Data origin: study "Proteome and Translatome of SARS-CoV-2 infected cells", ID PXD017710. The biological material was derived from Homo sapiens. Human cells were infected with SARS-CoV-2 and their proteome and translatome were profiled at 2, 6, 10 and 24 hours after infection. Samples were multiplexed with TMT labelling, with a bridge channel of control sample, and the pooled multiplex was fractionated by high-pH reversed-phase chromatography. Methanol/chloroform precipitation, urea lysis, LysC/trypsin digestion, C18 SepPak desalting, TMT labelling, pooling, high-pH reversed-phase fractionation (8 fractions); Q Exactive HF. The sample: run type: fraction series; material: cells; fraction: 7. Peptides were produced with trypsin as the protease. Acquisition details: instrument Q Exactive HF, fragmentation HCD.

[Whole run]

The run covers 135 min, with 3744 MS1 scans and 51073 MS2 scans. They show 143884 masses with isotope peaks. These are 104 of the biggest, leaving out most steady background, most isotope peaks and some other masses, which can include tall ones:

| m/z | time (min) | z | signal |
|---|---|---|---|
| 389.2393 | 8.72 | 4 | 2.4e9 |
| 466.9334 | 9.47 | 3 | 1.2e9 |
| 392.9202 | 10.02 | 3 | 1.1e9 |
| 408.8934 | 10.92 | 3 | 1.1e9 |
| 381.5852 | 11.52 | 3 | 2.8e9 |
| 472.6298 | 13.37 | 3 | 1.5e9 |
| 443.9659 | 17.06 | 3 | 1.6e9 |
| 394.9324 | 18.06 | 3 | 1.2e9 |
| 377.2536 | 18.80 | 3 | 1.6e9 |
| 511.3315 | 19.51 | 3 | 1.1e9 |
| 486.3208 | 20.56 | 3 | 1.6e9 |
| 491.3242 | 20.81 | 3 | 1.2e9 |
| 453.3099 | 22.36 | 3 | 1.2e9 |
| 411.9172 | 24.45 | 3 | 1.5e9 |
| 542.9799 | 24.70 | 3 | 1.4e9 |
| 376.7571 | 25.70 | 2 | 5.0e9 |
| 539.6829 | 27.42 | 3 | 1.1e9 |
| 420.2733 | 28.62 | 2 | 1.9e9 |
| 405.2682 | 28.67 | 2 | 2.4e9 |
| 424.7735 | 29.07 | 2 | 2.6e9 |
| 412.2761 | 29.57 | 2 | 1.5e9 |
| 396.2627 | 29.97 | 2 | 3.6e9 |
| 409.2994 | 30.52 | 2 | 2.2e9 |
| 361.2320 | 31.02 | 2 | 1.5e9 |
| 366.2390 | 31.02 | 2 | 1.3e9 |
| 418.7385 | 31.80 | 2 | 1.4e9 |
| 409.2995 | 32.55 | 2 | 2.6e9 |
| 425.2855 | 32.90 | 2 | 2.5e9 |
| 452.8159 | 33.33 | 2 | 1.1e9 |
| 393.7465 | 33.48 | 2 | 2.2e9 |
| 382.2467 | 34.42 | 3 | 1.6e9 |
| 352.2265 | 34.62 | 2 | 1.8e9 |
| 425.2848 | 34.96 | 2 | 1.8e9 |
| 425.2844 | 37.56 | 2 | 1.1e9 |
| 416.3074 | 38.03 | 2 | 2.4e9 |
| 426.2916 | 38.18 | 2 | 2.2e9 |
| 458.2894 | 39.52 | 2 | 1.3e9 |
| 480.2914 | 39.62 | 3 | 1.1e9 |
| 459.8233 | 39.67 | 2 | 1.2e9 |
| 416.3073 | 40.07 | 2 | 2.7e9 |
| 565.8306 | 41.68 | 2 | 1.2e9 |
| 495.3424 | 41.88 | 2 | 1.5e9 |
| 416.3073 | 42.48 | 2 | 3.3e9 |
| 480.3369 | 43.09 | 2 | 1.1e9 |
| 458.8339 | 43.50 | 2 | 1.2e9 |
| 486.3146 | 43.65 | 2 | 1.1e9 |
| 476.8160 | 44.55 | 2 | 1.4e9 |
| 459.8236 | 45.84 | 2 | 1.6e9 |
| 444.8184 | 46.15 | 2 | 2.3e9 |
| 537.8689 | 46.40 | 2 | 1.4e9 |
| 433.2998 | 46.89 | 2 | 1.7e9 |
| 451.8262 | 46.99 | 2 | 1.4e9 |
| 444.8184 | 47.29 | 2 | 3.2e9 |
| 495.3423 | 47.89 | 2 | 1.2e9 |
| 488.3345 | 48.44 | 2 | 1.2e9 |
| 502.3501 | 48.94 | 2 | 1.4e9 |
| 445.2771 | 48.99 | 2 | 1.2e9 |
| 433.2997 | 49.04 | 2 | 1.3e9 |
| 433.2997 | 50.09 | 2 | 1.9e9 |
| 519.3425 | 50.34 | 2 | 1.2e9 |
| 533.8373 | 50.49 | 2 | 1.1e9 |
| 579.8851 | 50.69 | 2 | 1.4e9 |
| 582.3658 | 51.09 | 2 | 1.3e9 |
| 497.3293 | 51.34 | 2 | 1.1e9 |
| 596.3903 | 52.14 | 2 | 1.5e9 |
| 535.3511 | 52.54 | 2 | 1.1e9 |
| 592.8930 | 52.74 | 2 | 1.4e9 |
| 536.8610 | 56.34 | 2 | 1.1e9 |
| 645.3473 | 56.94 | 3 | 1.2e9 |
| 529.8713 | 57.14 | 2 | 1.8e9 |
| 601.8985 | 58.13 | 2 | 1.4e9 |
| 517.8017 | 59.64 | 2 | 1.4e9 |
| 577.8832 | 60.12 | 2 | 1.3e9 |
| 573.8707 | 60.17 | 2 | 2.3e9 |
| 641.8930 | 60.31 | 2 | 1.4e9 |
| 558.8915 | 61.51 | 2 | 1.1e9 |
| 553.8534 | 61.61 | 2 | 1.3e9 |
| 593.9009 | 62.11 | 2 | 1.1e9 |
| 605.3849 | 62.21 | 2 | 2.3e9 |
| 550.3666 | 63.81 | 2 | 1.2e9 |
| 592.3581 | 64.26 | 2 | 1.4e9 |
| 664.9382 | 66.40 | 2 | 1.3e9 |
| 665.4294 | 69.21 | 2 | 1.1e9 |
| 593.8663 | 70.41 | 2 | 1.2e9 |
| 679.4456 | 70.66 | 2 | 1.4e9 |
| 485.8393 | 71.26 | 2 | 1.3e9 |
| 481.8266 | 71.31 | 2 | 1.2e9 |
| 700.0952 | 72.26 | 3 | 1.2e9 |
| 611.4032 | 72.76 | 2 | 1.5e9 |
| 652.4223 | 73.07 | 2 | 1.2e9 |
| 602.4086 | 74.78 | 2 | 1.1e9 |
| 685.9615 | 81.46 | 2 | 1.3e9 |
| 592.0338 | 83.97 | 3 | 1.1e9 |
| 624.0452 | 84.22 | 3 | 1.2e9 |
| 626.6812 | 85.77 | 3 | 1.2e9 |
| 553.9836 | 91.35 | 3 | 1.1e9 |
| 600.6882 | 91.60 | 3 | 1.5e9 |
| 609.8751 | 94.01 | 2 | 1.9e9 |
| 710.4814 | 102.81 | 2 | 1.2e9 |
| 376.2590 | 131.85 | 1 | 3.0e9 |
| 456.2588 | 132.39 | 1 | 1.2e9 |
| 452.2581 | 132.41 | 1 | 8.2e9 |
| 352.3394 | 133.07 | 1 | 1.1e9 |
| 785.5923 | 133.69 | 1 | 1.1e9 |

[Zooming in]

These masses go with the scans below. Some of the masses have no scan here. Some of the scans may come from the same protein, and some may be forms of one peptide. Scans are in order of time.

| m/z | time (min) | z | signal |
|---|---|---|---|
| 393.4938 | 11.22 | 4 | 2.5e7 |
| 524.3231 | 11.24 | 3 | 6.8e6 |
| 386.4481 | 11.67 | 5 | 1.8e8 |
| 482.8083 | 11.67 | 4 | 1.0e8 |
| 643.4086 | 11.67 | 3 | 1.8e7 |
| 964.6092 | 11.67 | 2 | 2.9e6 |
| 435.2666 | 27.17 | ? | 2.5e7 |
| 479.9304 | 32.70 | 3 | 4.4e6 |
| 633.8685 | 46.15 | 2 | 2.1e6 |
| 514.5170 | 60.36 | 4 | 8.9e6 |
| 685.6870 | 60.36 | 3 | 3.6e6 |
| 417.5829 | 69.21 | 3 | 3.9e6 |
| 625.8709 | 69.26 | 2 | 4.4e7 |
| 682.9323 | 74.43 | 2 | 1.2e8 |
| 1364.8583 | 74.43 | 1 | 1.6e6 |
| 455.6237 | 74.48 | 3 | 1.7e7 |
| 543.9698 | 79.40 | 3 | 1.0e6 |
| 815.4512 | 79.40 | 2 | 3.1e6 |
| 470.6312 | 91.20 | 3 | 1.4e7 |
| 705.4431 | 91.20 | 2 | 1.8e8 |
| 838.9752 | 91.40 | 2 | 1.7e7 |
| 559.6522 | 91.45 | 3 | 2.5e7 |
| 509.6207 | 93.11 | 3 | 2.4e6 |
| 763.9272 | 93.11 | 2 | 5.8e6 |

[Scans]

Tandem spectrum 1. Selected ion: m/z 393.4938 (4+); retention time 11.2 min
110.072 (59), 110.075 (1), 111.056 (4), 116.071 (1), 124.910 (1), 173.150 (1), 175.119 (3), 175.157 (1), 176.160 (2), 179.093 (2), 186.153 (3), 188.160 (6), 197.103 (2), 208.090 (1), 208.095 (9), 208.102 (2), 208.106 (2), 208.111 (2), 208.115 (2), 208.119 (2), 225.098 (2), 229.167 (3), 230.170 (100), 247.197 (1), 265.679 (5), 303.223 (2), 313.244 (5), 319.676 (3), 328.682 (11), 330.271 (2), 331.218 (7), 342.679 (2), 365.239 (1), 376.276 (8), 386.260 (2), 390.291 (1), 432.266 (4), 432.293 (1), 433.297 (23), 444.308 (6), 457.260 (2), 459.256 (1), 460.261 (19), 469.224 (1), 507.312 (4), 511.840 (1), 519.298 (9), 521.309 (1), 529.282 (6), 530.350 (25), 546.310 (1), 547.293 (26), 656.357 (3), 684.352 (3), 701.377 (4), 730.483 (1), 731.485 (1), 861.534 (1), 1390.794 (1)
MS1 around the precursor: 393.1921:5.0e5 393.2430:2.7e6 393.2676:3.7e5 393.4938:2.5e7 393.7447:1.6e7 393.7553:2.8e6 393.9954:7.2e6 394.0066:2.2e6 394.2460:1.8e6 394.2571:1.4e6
Peak annotations: {"376.276": "y1", "433.297": "y2", "530.350": "y3", "265.679": "y3^2+", "444.308": "y4^2+", "331.218": "b1", "460.261": "b2", "547.293": "b3", "684.352": "b4", "342.679": "b4^2+", "521.309": "b5^2+", "529.282": "b3-18", "303.223": "a1", "432.266": "a2", "519.298": "a3", "656.357": "a4", "197.103": "internal SH-28", "225.098": "internal SH", "110.072": "immonium H", "230.170": "whole tag"}
Call: [TMT6plex]-TESHK[TMT6plex]PGK[TMT6plex]
Conf.: near certain
Competing matches: none
Source protein: Histone H2A type 2-B (H2AC21, Q8IUE6)

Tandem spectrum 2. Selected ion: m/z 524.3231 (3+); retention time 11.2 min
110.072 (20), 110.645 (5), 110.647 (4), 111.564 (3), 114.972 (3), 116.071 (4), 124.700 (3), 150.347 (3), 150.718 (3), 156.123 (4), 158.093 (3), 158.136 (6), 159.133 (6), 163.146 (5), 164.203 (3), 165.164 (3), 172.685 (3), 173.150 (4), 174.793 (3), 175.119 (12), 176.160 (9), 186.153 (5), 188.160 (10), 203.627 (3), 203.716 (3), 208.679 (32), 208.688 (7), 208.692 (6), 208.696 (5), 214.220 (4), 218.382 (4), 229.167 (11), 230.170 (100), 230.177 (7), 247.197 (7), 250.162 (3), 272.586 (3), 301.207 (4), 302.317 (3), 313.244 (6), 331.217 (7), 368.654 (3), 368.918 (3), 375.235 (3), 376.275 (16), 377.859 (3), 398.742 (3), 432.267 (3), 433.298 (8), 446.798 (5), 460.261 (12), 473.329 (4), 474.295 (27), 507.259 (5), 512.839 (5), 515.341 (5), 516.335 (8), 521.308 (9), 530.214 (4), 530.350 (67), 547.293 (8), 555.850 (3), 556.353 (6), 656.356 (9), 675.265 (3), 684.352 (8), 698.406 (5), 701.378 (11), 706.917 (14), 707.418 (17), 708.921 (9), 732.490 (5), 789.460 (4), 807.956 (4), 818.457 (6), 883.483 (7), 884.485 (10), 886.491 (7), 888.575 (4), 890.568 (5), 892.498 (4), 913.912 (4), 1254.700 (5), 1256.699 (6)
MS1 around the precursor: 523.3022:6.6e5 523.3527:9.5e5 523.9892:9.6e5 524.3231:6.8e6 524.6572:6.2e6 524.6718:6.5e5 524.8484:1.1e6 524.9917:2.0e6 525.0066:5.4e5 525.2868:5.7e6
Same neutral mass as scan 1, at another charge and at about the same time. The peaks in common include scan 1's b1, b2, b3, b4, b5^2+, y1, y2 and y3.
Peak annotations: {"376.275": "y1", "433.298": "y2", "530.350": "y3", "512.839": "y5^2+", "556.353": "y6^2+", "331.217": "b1", "460.261": "b2", "547.293": "b3", "684.352": "b4", "521.308": "b5^2+", "432.267": "a2", "656.356": "a4", "110.072": "immonium H", "230.170": "whole tag"}
Call: [TMT6plex]-TESHK[TMT6plex]PGK[TMT6plex]
Conf.: near certain
Competing matches: none
Source protein: Histone H2A type 2-B (H2AC21, Q8IUE6)

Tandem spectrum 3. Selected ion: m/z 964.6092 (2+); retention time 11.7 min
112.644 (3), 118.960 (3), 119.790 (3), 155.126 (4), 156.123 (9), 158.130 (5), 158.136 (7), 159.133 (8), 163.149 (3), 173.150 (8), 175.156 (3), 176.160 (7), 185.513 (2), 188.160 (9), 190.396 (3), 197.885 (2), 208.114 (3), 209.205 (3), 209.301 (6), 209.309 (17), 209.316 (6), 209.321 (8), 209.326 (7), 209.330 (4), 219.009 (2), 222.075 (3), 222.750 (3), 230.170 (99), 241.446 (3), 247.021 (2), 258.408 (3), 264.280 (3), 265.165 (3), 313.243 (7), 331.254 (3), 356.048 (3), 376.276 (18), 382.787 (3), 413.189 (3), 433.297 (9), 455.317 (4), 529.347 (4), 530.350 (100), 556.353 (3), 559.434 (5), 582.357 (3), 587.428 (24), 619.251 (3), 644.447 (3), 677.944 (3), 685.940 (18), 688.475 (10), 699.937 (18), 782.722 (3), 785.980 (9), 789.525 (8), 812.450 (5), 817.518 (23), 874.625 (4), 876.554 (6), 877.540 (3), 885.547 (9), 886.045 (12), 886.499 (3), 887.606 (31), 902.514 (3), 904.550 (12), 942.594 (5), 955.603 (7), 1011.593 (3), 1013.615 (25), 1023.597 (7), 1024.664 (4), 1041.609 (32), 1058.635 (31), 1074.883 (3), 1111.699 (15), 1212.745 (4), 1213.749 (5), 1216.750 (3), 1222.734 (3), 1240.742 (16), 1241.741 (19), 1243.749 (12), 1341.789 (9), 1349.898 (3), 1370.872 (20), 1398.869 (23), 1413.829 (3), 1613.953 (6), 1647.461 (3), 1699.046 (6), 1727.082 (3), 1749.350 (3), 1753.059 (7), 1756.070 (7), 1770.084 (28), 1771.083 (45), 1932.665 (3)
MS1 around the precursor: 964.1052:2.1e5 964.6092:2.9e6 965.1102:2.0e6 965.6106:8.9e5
Relative to scan 2, this peptide measures about 357.26 Da heavier. Shared peaks include scan 2's y1, y2, y3 and y6^2+. Shifted by that mass, divided by the ion's charge: that scan's b1 to 688.475 (b2 here), b2 to 817.518 (b3 here), b3 to 904.550 (b4 here), b4 to 1041.609 (b5 here), b5^2+ to 699.937 (b6^2+ here).
Peak annotations: {"376.276": "y1", "433.297": "y2", "530.350": "y3", "887.606": "y4", "1024.664": "y5", "1111.699": "y6", "556.353": "y6^2+", "1240.742": "y7", "1341.789": "y8", "587.428": "b1", "688.475": "b2", "817.518": "b3", "904.550": "b4", "1041.609": "b5", "1398.869": "b6", "699.937": "b6^2+", "1222.734": "y7-18", "1023.597": "b5-18", "559.434": "a1", "789.525": "a3", "876.554": "a4", "1013.615": "a5", "1370.872": "a6", "955.603": "parent-18^2+", "582.357": "internal SHK[TMT6plex]", "230.170": "whole tag", "1241.741": "y7 iso1"}
Call: [TMT6plex]-K[TMT6plex]TESHK[TMT6plex]PGK[TMT6plex]
Conf.: near certain
Competing matches: none
Source protein: Histone H2A type 2-B (H2AC21, Q8IUE6)

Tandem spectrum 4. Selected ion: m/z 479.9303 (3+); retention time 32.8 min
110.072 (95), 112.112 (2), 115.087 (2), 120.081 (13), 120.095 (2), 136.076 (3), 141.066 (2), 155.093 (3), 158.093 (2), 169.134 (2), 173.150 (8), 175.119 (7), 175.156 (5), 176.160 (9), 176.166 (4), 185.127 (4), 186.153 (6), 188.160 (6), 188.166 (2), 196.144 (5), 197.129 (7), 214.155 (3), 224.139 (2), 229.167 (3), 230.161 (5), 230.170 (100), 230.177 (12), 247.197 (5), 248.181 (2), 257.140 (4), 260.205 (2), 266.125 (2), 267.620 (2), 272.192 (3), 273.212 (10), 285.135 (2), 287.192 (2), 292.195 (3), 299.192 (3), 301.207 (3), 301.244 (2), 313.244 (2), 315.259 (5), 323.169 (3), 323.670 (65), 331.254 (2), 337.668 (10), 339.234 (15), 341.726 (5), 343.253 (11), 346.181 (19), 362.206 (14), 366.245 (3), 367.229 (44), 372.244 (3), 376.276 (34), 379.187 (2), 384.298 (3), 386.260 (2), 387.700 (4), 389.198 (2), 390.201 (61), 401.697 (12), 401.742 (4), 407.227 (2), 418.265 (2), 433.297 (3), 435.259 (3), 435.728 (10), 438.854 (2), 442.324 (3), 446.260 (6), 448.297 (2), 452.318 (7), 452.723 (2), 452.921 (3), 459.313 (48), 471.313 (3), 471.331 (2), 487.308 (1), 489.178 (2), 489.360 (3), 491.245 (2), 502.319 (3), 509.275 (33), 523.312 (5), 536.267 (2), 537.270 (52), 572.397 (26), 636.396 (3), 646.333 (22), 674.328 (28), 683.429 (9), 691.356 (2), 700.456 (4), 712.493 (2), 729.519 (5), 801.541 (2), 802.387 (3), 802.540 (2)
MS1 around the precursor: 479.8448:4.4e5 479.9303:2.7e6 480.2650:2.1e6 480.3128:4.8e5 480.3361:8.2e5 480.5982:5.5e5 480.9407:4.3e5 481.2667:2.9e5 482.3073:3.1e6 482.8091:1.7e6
Peak annotations: {"376.276": "y1", "523.312": "y2", "636.396": "y3", "390.201": "b1", "537.270": "b2", "674.328": "b3", "337.668": "b3^2+", "802.387": "b4", "401.697": "b4^2+", "459.313": "y2-64", "572.397": "y3-64", "700.456": "y4-64", "362.206": "a1", "509.275": "a2", "646.333": "a3", "110.072": "immonium H", "120.081": "immonium F", "230.170": "whole tag"}
Call: [TMT6plex]-C[Carbamidomethyl]FHQLM[Oxidation]K[TMT6plex]
Conf.: near certain
Competing matches: none
Source protein: Thymidylate kinase (DTYMK, P23919)

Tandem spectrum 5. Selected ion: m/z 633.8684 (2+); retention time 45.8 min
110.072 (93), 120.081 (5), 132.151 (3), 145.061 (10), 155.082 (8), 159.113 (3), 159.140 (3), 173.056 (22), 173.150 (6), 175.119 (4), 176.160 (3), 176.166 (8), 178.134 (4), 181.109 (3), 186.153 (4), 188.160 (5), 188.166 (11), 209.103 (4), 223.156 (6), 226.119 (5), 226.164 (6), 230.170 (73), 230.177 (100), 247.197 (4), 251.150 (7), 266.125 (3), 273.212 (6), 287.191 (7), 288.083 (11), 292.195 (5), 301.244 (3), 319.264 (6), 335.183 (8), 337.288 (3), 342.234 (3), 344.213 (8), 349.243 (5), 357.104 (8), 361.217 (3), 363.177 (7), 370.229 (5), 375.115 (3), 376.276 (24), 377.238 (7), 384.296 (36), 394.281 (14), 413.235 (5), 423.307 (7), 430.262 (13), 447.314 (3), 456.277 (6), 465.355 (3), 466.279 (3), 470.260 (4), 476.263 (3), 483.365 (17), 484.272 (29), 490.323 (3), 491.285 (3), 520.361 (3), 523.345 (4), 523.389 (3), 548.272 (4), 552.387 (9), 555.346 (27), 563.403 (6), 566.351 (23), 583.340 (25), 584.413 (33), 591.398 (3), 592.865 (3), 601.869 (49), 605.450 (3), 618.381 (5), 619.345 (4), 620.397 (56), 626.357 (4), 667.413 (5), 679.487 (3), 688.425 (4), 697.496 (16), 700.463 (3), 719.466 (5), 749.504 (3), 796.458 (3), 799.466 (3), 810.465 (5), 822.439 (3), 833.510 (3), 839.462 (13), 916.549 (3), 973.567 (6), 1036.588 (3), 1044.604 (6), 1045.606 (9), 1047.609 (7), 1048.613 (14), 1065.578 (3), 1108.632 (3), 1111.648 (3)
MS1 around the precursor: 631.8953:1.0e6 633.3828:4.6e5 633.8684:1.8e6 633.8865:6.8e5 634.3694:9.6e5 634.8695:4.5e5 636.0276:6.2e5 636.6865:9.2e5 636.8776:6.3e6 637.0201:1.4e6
Peak annotations: {"376.276": "y1", "523.345": "y2", "620.397": "y3", "719.466": "y4", "833.510": "y5", "287.191": "b1", "548.272": "b3", "916.549": "y6-64", "370.229": "b2-64", "484.272": "b3-64", "583.340": "b4-64", "601.869": "parent-64^2+", "120.081": "immonium F", "230.170": "whole tag"}
Call: [TMT6plex]-GM[Oxidation]NVPFK[TMT6plex]
Conf.: very likely
Competing matches: none
Source protein: Ragulator complex protein LAMTOR4 (LAMTOR4, Q0VGL1)

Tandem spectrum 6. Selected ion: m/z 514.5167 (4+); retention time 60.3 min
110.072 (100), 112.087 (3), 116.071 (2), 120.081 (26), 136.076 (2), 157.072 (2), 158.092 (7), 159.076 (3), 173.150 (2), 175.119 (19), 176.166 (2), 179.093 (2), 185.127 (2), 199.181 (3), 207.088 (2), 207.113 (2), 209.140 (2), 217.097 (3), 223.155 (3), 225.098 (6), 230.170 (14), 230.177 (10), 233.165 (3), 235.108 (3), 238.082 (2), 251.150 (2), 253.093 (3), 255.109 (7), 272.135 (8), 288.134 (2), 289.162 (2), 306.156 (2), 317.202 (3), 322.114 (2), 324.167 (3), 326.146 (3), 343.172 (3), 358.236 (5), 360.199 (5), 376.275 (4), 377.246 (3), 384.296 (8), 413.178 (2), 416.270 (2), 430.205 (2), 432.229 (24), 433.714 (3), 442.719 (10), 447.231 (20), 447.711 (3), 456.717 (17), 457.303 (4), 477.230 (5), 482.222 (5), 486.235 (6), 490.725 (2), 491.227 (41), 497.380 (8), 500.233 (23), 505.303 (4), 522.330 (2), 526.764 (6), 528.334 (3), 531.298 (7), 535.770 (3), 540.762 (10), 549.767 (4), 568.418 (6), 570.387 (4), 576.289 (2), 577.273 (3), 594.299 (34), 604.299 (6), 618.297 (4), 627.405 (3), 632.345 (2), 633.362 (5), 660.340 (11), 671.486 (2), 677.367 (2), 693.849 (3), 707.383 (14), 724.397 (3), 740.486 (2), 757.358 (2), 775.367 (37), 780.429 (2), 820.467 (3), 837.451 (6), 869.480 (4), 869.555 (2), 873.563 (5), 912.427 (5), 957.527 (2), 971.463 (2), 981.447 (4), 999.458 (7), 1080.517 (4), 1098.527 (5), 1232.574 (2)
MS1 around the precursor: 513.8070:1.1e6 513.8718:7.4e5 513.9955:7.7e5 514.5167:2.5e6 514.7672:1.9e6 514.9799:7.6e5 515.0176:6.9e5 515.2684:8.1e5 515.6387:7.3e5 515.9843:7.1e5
Peak annotations: {"175.119": "y1", "289.162": "y2", "360.199": "y3", "447.231": "y4", "594.299": "y5", "707.383": "y6", "820.467": "y7", "957.527": "y8", "317.202": "b1", "432.229": "b2", "531.298": "b3", "660.340": "b4", "775.367": "b5", "912.427": "b6", "456.717": "b6^2+", "999.458": "b7", "500.233": "b7^2+", "1098.527": "b8", "549.767": "b8^2+", "618.297": "b9^2+", "158.092": "y1-17", "272.135": "y2-17", "343.172": "y3-17", "430.205": "y4-17", "576.289": "y5-18", "577.273": "y5-17", "757.358": "b5-18", "447.711": "b6-18^2+", "981.447": "b7-18", "491.227": "b7-18^2+", "1080.517": "b8-18", "540.762": "b8-18^2+", "632.345": "a4", "971.463": "a7", "159.076": "internal SA", "207.088": "internal HS-18", "207.113": "internal FS-28", "217.097": "internal FS-18", "223.155": "internal HL-28", "225.098": "internal HS", "235.108": "internal FS", "251.150": "internal HL", "253.093": "internal DH", "306.156": "internal HSV-18", "324.167": "internal HSV", "110.072": "immonium H", "112.087": "immonium R-17", "120.081": "immonium F", "230.170": "whole tag"}
Call: [TMT6plex]-SDVEDHSVHLLFSANR
Conf.: near certain
Competing matches: none
Source protein: Thymidylate kinase (DTYMK, P23919)

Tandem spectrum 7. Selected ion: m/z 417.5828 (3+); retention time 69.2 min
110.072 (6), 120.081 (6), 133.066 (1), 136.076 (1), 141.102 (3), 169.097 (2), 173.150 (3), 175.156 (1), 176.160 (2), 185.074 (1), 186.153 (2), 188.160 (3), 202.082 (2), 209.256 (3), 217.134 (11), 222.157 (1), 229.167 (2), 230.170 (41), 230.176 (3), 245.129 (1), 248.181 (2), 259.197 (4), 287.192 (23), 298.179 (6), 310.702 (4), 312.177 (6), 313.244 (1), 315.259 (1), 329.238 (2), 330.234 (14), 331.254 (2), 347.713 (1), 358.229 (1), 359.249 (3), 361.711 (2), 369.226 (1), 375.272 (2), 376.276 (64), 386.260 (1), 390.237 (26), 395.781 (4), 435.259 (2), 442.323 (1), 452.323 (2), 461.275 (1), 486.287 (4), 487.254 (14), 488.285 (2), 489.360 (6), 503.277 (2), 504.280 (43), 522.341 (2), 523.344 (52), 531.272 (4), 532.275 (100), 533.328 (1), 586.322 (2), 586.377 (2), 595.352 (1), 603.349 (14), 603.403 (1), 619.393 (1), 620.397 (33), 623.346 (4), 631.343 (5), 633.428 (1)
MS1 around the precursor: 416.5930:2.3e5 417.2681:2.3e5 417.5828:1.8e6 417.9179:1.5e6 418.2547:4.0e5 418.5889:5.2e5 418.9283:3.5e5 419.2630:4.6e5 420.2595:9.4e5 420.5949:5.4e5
Against scan 5, the neutral mass is about 16.00 Da lighter. Shared peaks include scan 5's b1, y1, y2 and y3. Shifted by that mass: that scan's b3 to 532.275.
Peak annotations: {"376.276": "y1", "523.344": "y2", "620.397": "y3", "310.702": "y3^2+", "287.192": "b1", "532.275": "b3", "631.343": "b4", "359.249": "y1-17", "259.197": "a1", "390.237": "a2", "504.280": "a3", "603.349": "a4", "217.134": "internal PF-28", "245.129": "internal PF", "120.081": "immonium F", "230.170": "whole tag"}
Call: [TMT6plex]-GMNVPFK[TMT6plex]
Conf.: very likely
Competing matches: none
Source protein: Ragulator complex protein LAMTOR4 (LAMTOR4, Q0VGL1)

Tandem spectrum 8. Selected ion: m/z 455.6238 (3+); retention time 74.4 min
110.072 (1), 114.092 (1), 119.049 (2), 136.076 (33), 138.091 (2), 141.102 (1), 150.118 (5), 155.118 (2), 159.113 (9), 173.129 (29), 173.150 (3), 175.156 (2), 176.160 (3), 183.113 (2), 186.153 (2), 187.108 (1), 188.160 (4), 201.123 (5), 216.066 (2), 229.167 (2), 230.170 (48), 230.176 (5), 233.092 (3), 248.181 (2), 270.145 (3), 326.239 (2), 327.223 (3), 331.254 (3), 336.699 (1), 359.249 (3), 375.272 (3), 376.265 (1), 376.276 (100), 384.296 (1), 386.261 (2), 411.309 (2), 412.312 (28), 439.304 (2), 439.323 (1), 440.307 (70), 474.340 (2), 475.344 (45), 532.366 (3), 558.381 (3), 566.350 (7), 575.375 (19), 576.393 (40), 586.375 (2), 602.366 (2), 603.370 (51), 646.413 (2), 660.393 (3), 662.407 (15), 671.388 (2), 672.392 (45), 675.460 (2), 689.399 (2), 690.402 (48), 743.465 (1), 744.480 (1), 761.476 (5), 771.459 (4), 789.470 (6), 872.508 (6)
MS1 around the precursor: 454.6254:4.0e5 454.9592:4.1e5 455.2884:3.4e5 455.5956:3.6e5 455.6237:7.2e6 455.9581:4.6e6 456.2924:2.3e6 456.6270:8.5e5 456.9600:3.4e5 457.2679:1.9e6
Peak annotations: {"376.276": "y1", "475.344": "y2", "576.393": "y3", "675.460": "y4", "327.223": "b1", "440.307": "b2", "603.370": "b3", "690.402": "b4", "789.470": "b5", "359.249": "y1-17", "558.381": "y3-18", "744.480": "y5-18", "672.392": "b4-18", "771.459": "b5-18", "872.508": "b6-18", "412.312": "a2", "575.375": "a3", "662.407": "a4", "761.476": "a5", "159.113": "internal SV-28", "173.129": "internal VT-28", "183.113": "internal VT-18", "187.108": "internal SV", "201.123": "internal VT", "136.076": "immonium Y", "230.170": "whole tag"}
Call: [TMT6plex]-PLYSVTVK[TMT6plex]
Conf.: near certain
Competing matches: none
Source protein: Ubiquitin carboxyl-terminal hydrolase 14 (USP14, P54578)

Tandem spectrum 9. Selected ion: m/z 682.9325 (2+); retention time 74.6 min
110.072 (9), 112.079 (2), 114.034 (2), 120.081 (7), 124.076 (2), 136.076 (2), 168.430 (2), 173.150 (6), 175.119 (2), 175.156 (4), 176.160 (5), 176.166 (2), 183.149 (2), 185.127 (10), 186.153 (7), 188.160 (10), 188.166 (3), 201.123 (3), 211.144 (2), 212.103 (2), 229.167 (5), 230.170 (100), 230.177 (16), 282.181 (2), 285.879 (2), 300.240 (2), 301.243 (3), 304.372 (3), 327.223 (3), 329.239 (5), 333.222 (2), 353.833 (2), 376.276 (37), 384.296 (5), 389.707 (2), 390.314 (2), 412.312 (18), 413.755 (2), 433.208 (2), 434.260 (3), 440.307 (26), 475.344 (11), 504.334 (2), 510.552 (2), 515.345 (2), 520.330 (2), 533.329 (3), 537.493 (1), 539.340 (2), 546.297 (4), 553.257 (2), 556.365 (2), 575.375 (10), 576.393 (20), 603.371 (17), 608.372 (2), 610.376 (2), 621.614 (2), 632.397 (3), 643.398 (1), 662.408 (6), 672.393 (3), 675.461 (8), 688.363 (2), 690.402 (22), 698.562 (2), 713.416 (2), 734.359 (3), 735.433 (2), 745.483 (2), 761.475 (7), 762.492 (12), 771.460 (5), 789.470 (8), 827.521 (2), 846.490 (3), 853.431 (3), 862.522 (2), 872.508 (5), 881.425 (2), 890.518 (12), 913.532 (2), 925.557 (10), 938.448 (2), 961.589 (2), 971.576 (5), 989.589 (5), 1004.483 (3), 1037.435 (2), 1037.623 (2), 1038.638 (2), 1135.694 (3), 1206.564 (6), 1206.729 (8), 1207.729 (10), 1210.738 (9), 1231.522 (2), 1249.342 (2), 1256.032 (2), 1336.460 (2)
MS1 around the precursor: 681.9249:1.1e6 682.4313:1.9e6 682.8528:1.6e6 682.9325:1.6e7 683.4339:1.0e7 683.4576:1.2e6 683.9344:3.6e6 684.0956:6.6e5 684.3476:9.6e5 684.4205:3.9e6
Same neutral mass as scan 8, in a different charge state and at about the same time. Shared peaks include scan 8's b2, b3, b4, b5, y1, y2, y3 and y4.
Peak annotations: {"376.276": "y1", "475.344": "y2", "576.393": "y3", "675.461": "y4", "762.492": "y5", "925.557": "y6", "1038.638": "y7", "327.223": "b1", "440.307": "b2", "603.371": "b3", "690.402": "b4", "789.470": "b5", "890.518": "b6", "989.589": "b7", "672.393": "b4-18", "771.460": "b5-18", "872.508": "b6-18", "971.576": "b7-18", "412.312": "a2", "575.375": "a3", "662.408": "a4", "761.475": "a5", "862.522": "a6", "961.589": "a7", "201.123": "internal VT", "136.076": "immonium Y", "230.170": "whole tag"}
Call: [TMT6plex]-PLYSVTVK[TMT6plex]
Conf.: near certain
Competing matches: none
Source protein: Ubiquitin carboxyl-terminal hydrolase 14 (USP14, P54578)

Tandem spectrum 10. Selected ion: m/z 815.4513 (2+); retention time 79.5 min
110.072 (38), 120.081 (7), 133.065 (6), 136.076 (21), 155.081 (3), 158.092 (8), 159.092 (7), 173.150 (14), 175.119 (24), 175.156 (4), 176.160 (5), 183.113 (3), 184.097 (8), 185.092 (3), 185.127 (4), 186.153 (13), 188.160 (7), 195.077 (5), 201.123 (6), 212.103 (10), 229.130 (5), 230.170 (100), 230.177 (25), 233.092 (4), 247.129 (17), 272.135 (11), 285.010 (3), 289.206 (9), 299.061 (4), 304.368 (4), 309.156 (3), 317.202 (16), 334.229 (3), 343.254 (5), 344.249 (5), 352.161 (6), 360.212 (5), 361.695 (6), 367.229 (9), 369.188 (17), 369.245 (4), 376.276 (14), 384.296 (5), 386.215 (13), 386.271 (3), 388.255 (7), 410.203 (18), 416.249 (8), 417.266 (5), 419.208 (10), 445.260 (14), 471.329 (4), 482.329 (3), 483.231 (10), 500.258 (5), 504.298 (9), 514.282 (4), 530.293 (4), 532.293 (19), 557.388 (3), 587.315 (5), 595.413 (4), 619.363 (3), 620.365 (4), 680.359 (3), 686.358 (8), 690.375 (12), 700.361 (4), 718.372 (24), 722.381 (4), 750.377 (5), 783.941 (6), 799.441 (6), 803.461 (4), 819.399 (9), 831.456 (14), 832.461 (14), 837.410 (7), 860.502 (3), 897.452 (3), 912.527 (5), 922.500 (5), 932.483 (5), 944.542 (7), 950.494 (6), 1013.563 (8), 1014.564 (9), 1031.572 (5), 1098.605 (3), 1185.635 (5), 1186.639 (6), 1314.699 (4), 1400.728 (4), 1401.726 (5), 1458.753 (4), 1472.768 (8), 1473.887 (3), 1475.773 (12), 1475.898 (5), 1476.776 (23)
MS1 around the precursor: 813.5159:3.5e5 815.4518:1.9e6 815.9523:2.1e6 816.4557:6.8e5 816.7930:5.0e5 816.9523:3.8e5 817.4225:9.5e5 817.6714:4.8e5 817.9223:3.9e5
Peak annotations: {"175.119": "y1", "386.215": "y3", "500.258": "y4", "686.358": "y6", "799.441": "y7", "912.527": "y8", "1098.605": "y9", "1185.635": "y10", "317.202": "b1", "445.260": "b2", "532.293": "b3", "718.372": "b4", "831.456": "b5", "944.542": "b6", "1031.572": "b7", "158.092": "y1-17", "272.135": "y2-17", "369.188": "y3-17", "483.231": "y4-17", "514.282": "b3-18", "700.361": "b4-18", "1013.563": "b7-18", "289.206": "a1", "417.266": "a2", "504.298": "a3", "690.375": "a4", "803.461": "a5", "159.092": "immonium W", "230.170": "whole tag", "832.461": "b5 iso1", "1014.564": "b7-18 iso1", "1186.639": "y10 iso1"}
Call: [TMT6plex]-SQSWILSVNPNR
Conf.: near certain
Competing matches: none
Source protein: Testis-expressed protein 10 (TEX10, Q9NXF1)

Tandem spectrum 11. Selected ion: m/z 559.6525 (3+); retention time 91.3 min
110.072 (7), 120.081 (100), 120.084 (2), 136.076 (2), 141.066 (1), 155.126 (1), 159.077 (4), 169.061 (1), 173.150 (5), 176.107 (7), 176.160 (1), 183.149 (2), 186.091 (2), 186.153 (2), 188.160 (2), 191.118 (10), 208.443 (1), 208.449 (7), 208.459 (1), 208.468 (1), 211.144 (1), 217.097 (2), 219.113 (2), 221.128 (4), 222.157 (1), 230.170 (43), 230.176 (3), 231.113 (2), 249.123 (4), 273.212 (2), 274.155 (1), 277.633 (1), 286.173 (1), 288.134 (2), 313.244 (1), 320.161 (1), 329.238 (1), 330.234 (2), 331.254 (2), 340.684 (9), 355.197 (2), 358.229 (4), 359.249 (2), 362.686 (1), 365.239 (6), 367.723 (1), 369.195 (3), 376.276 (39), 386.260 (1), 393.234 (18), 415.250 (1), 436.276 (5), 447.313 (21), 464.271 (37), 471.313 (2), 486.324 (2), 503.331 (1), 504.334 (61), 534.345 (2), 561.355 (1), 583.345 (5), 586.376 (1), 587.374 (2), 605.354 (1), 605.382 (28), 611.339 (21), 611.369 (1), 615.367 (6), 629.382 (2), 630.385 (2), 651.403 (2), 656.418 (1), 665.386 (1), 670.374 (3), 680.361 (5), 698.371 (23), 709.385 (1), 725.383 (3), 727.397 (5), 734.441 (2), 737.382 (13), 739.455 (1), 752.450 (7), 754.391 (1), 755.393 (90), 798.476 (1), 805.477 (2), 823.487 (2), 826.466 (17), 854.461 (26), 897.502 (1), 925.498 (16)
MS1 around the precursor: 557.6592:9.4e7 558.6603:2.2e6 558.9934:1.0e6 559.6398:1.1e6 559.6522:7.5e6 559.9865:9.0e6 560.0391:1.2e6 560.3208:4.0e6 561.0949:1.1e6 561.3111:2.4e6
Peak annotations: {"376.276": "y1", "447.313": "y2", "504.334": "y3", "605.382": "y4", "752.450": "y5", "823.487": "y6", "393.234": "b1", "464.271": "b2", "611.339": "b3", "698.371": "b4", "755.393": "b5", "854.461": "b6", "925.498": "b7", "359.249": "y1-17", "486.324": "y3-18", "587.374": "y4-18", "734.441": "y5-18", "367.723": "y5-18^2+", "805.477": "y6-18", "680.361": "b4-18", "737.382": "b5-18", "365.239": "a1", "436.276": "a2", "583.345": "a3", "670.374": "a4", "727.397": "a5", "826.466": "a6", "897.502": "a7", "141.066": "internal TG-18", "159.077": "internal TG", "191.118": "internal AF-28", "219.113": "internal AF", "221.128": "internal FT-28", "231.113": "internal FT-18", "249.123": "internal FT", "320.161": "internal AFT", "120.081": "immonium F", "136.076": "immonium Y", "230.170": "whole tag"}
Call: [TMT6plex]-YAFSGVAFTGAK[TMT6plex]
Conf.: near certain
Competing matches: none
Source protein: Thymidylate kinase (DTYMK, P23919)

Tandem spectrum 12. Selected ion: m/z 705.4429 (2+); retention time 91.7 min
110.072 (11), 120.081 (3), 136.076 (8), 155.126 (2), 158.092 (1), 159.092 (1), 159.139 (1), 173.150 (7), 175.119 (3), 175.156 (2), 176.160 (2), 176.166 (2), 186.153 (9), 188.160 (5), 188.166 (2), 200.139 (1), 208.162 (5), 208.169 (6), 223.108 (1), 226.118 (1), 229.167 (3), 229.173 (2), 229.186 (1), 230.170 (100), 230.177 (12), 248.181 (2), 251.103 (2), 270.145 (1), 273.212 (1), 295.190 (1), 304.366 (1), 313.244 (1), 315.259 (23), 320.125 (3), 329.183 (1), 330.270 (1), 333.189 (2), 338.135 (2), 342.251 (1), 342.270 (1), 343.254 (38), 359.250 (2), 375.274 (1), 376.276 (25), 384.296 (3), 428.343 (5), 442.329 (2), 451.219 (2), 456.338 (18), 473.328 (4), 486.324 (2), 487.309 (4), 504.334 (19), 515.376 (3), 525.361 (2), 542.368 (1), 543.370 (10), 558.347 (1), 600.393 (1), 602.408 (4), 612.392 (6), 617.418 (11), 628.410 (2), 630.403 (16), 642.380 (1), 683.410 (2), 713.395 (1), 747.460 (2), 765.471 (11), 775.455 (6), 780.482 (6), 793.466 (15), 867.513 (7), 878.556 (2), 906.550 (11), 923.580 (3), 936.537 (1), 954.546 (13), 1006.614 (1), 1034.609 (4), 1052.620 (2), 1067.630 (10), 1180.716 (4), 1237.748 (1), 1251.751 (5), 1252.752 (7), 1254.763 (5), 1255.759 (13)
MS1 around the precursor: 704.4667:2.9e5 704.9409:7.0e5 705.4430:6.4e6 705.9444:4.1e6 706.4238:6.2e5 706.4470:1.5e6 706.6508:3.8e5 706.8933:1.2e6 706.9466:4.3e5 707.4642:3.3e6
Peak annotations: {"376.276": "y1", "504.334": "y2", "617.418": "y3", "780.482": "y4", "867.513": "y5", "954.546": "y6", "1067.630": "y7", "343.254": "b1", "456.338": "b2", "543.370": "b3", "630.403": "b4", "793.466": "b5", "906.550": "b6", "1034.609": "b7", "359.250": "y1-17", "486.324": "y2-18", "487.309": "y2-17", "600.393": "y3-17", "936.537": "y6-18", "525.361": "b3-18", "612.392": "b4-18", "775.455": "b5-18", "315.259": "a1", "428.343": "a2", "515.376": "a3", "602.408": "a4", "765.471": "a5", "878.556": "a6", "1006.614": "a7", "223.108": "internal SY-28", "251.103": "internal SY", "320.125": "internal SSY-18", "338.135": "internal SSY", "451.219": "internal LSSY", "136.076": "immonium Y", "230.170": "whole tag"}
Call: [TMT6plex]-LLSSYLQK[TMT6plex]
Conf.: near certain
Competing matches: none
Source protein: Thymidylate kinase (DTYMK, P23919)

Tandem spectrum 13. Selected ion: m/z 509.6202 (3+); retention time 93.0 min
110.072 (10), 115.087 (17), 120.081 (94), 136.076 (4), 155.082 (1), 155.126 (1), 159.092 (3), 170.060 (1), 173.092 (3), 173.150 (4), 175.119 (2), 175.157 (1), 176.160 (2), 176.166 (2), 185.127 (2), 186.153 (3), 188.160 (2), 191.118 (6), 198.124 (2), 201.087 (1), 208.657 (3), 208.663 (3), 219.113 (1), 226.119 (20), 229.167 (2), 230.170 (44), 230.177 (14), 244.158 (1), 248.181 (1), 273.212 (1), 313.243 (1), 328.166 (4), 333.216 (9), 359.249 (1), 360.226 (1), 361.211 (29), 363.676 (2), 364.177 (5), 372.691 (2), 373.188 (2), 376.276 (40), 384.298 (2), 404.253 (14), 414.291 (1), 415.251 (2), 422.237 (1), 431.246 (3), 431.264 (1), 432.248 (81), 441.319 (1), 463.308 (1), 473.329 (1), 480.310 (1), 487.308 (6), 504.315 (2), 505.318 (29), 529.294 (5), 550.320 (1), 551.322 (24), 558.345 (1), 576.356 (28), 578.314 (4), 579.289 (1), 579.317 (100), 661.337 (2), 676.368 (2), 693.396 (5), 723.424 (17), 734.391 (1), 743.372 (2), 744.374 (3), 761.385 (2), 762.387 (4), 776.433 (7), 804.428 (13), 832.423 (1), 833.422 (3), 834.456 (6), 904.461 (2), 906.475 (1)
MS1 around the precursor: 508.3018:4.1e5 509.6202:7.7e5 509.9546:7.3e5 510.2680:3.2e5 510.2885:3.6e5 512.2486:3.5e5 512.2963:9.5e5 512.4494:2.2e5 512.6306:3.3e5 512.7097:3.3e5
Peak annotations: {"376.276": "y1", "505.318": "y2", "576.356": "y3", "723.424": "y4", "361.211": "b1", "432.248": "b2", "579.317": "b3", "676.368": "b4", "804.428": "b5", "359.249": "y1-17", "487.308": "y2-18", "244.158": "y2-18^2+", "558.345": "y3-18", "834.456": "y5-17", "333.216": "a1", "404.253": "a2", "551.322": "a3", "776.433": "a5", "173.092": "internal AE-28", "191.118": "internal AF-28", "198.124": "internal PQ-28", "201.087": "internal AE", "219.113": "internal AF", "226.119": "internal PQ", "373.188": "internal FPQ", "120.081": "immonium F", "230.170": "whole tag"}
Call: [TMT6plex]-MAFPQFAEK[TMT6plex]
Conf.: near certain
Competing matches: none
Source protein: Ubiquitin carboxyl-terminal hydrolase 14 (USP14, P54578)

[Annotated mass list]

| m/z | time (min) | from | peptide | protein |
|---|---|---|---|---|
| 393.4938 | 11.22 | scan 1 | [TMT6plex]-TESHK[TMT6plex]PGK[TMT6plex] | H2AC21 |
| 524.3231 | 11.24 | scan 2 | [TMT6plex]-TESHK[TMT6plex]PGK[TMT6plex] | H2AC21 |
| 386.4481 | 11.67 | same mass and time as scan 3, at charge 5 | [TMT6plex]-K[TMT6plex]TESHK[TMT6plex]PGK[TMT6plex] | H2AC21 |
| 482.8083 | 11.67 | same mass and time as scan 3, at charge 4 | [TMT6plex]-K[TMT6plex]TESHK[TMT6plex]PGK[TMT6plex] | H2AC21 |
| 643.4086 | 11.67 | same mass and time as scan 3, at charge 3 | [TMT6plex]-K[TMT6plex]TESHK[TMT6plex]PGK[TMT6plex] | H2AC21 |
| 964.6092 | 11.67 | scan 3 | [TMT6plex]-K[TMT6plex]TESHK[TMT6plex]PGK[TMT6plex] | H2AC21 |
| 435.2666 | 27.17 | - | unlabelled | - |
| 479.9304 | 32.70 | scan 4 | [TMT6plex]-C[Carbamidomethyl]FHQLM[Oxidation]K[TMT6plex] | DTYMK |
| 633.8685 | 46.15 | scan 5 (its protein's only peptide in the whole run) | [TMT6plex]-GM[Oxidation]NVPFK[TMT6plex] | LAMTOR4 (rests on one peptide) |
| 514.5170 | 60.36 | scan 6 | [TMT6plex]-SDVEDHSVHLLFSANR | DTYMK |
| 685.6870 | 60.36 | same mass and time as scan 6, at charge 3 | [TMT6plex]-SDVEDHSVHLLFSANR | DTYMK |
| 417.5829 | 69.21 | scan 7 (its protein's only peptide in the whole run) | [TMT6plex]-GMNVPFK[TMT6plex] | LAMTOR4 (rests on one peptide) |
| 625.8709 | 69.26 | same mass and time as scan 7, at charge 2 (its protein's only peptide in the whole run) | [TMT6plex]-GMNVPFK[TMT6plex] | LAMTOR4 (rests on one peptide) |
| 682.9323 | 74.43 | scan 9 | [TMT6plex]-PLYSVTVK[TMT6plex] | USP14 |
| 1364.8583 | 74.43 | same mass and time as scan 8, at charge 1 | [TMT6plex]-PLYSVTVK[TMT6plex] | USP14 |
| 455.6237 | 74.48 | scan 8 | [TMT6plex]-PLYSVTVK[TMT6plex] | USP14 |
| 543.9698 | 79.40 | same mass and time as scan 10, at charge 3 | [TMT6plex]-SQSWILSVNPNR | TEX10 |
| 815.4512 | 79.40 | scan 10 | [TMT6plex]-SQSWILSVNPNR | TEX10 |
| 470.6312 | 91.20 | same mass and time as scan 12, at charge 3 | [TMT6plex]-LLSSYLQK[TMT6plex] | DTYMK |
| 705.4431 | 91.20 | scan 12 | [TMT6plex]-LLSSYLQK[TMT6plex] | DTYMK |
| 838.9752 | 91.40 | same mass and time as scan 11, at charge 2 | [TMT6plex]-YAFSGVAFTGAK[TMT6plex] | DTYMK |
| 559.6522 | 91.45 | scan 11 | [TMT6plex]-YAFSGVAFTGAK[TMT6plex] | DTYMK |
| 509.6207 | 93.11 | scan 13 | [TMT6plex]-MAFPQFAEK[TMT6plex] | USP14 |
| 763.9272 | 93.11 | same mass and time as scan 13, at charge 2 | [TMT6plex]-MAFPQFAEK[TMT6plex] | USP14 |

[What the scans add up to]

- Scans 1, 2 and 3: 2 peptides of Histone H2A type 2-B (H2AC21, Q8IUE6). These scans cover residues 120-128 of its 130 residues.
- Scans 4, 6, 11 and 12: 4 peptides of Thymidylate kinase (DTYMK, P23919). These scans cover residues 52-59, 61-76, 98-109 and 163-169 of its 212 residues.
- Scans 8, 9 and 13: 2 peptides of Ubiquitin carboxyl-terminal hydrolase 14 (USP14, P54578). These scans cover residues 2-9 and 181-189 of its 494 residues.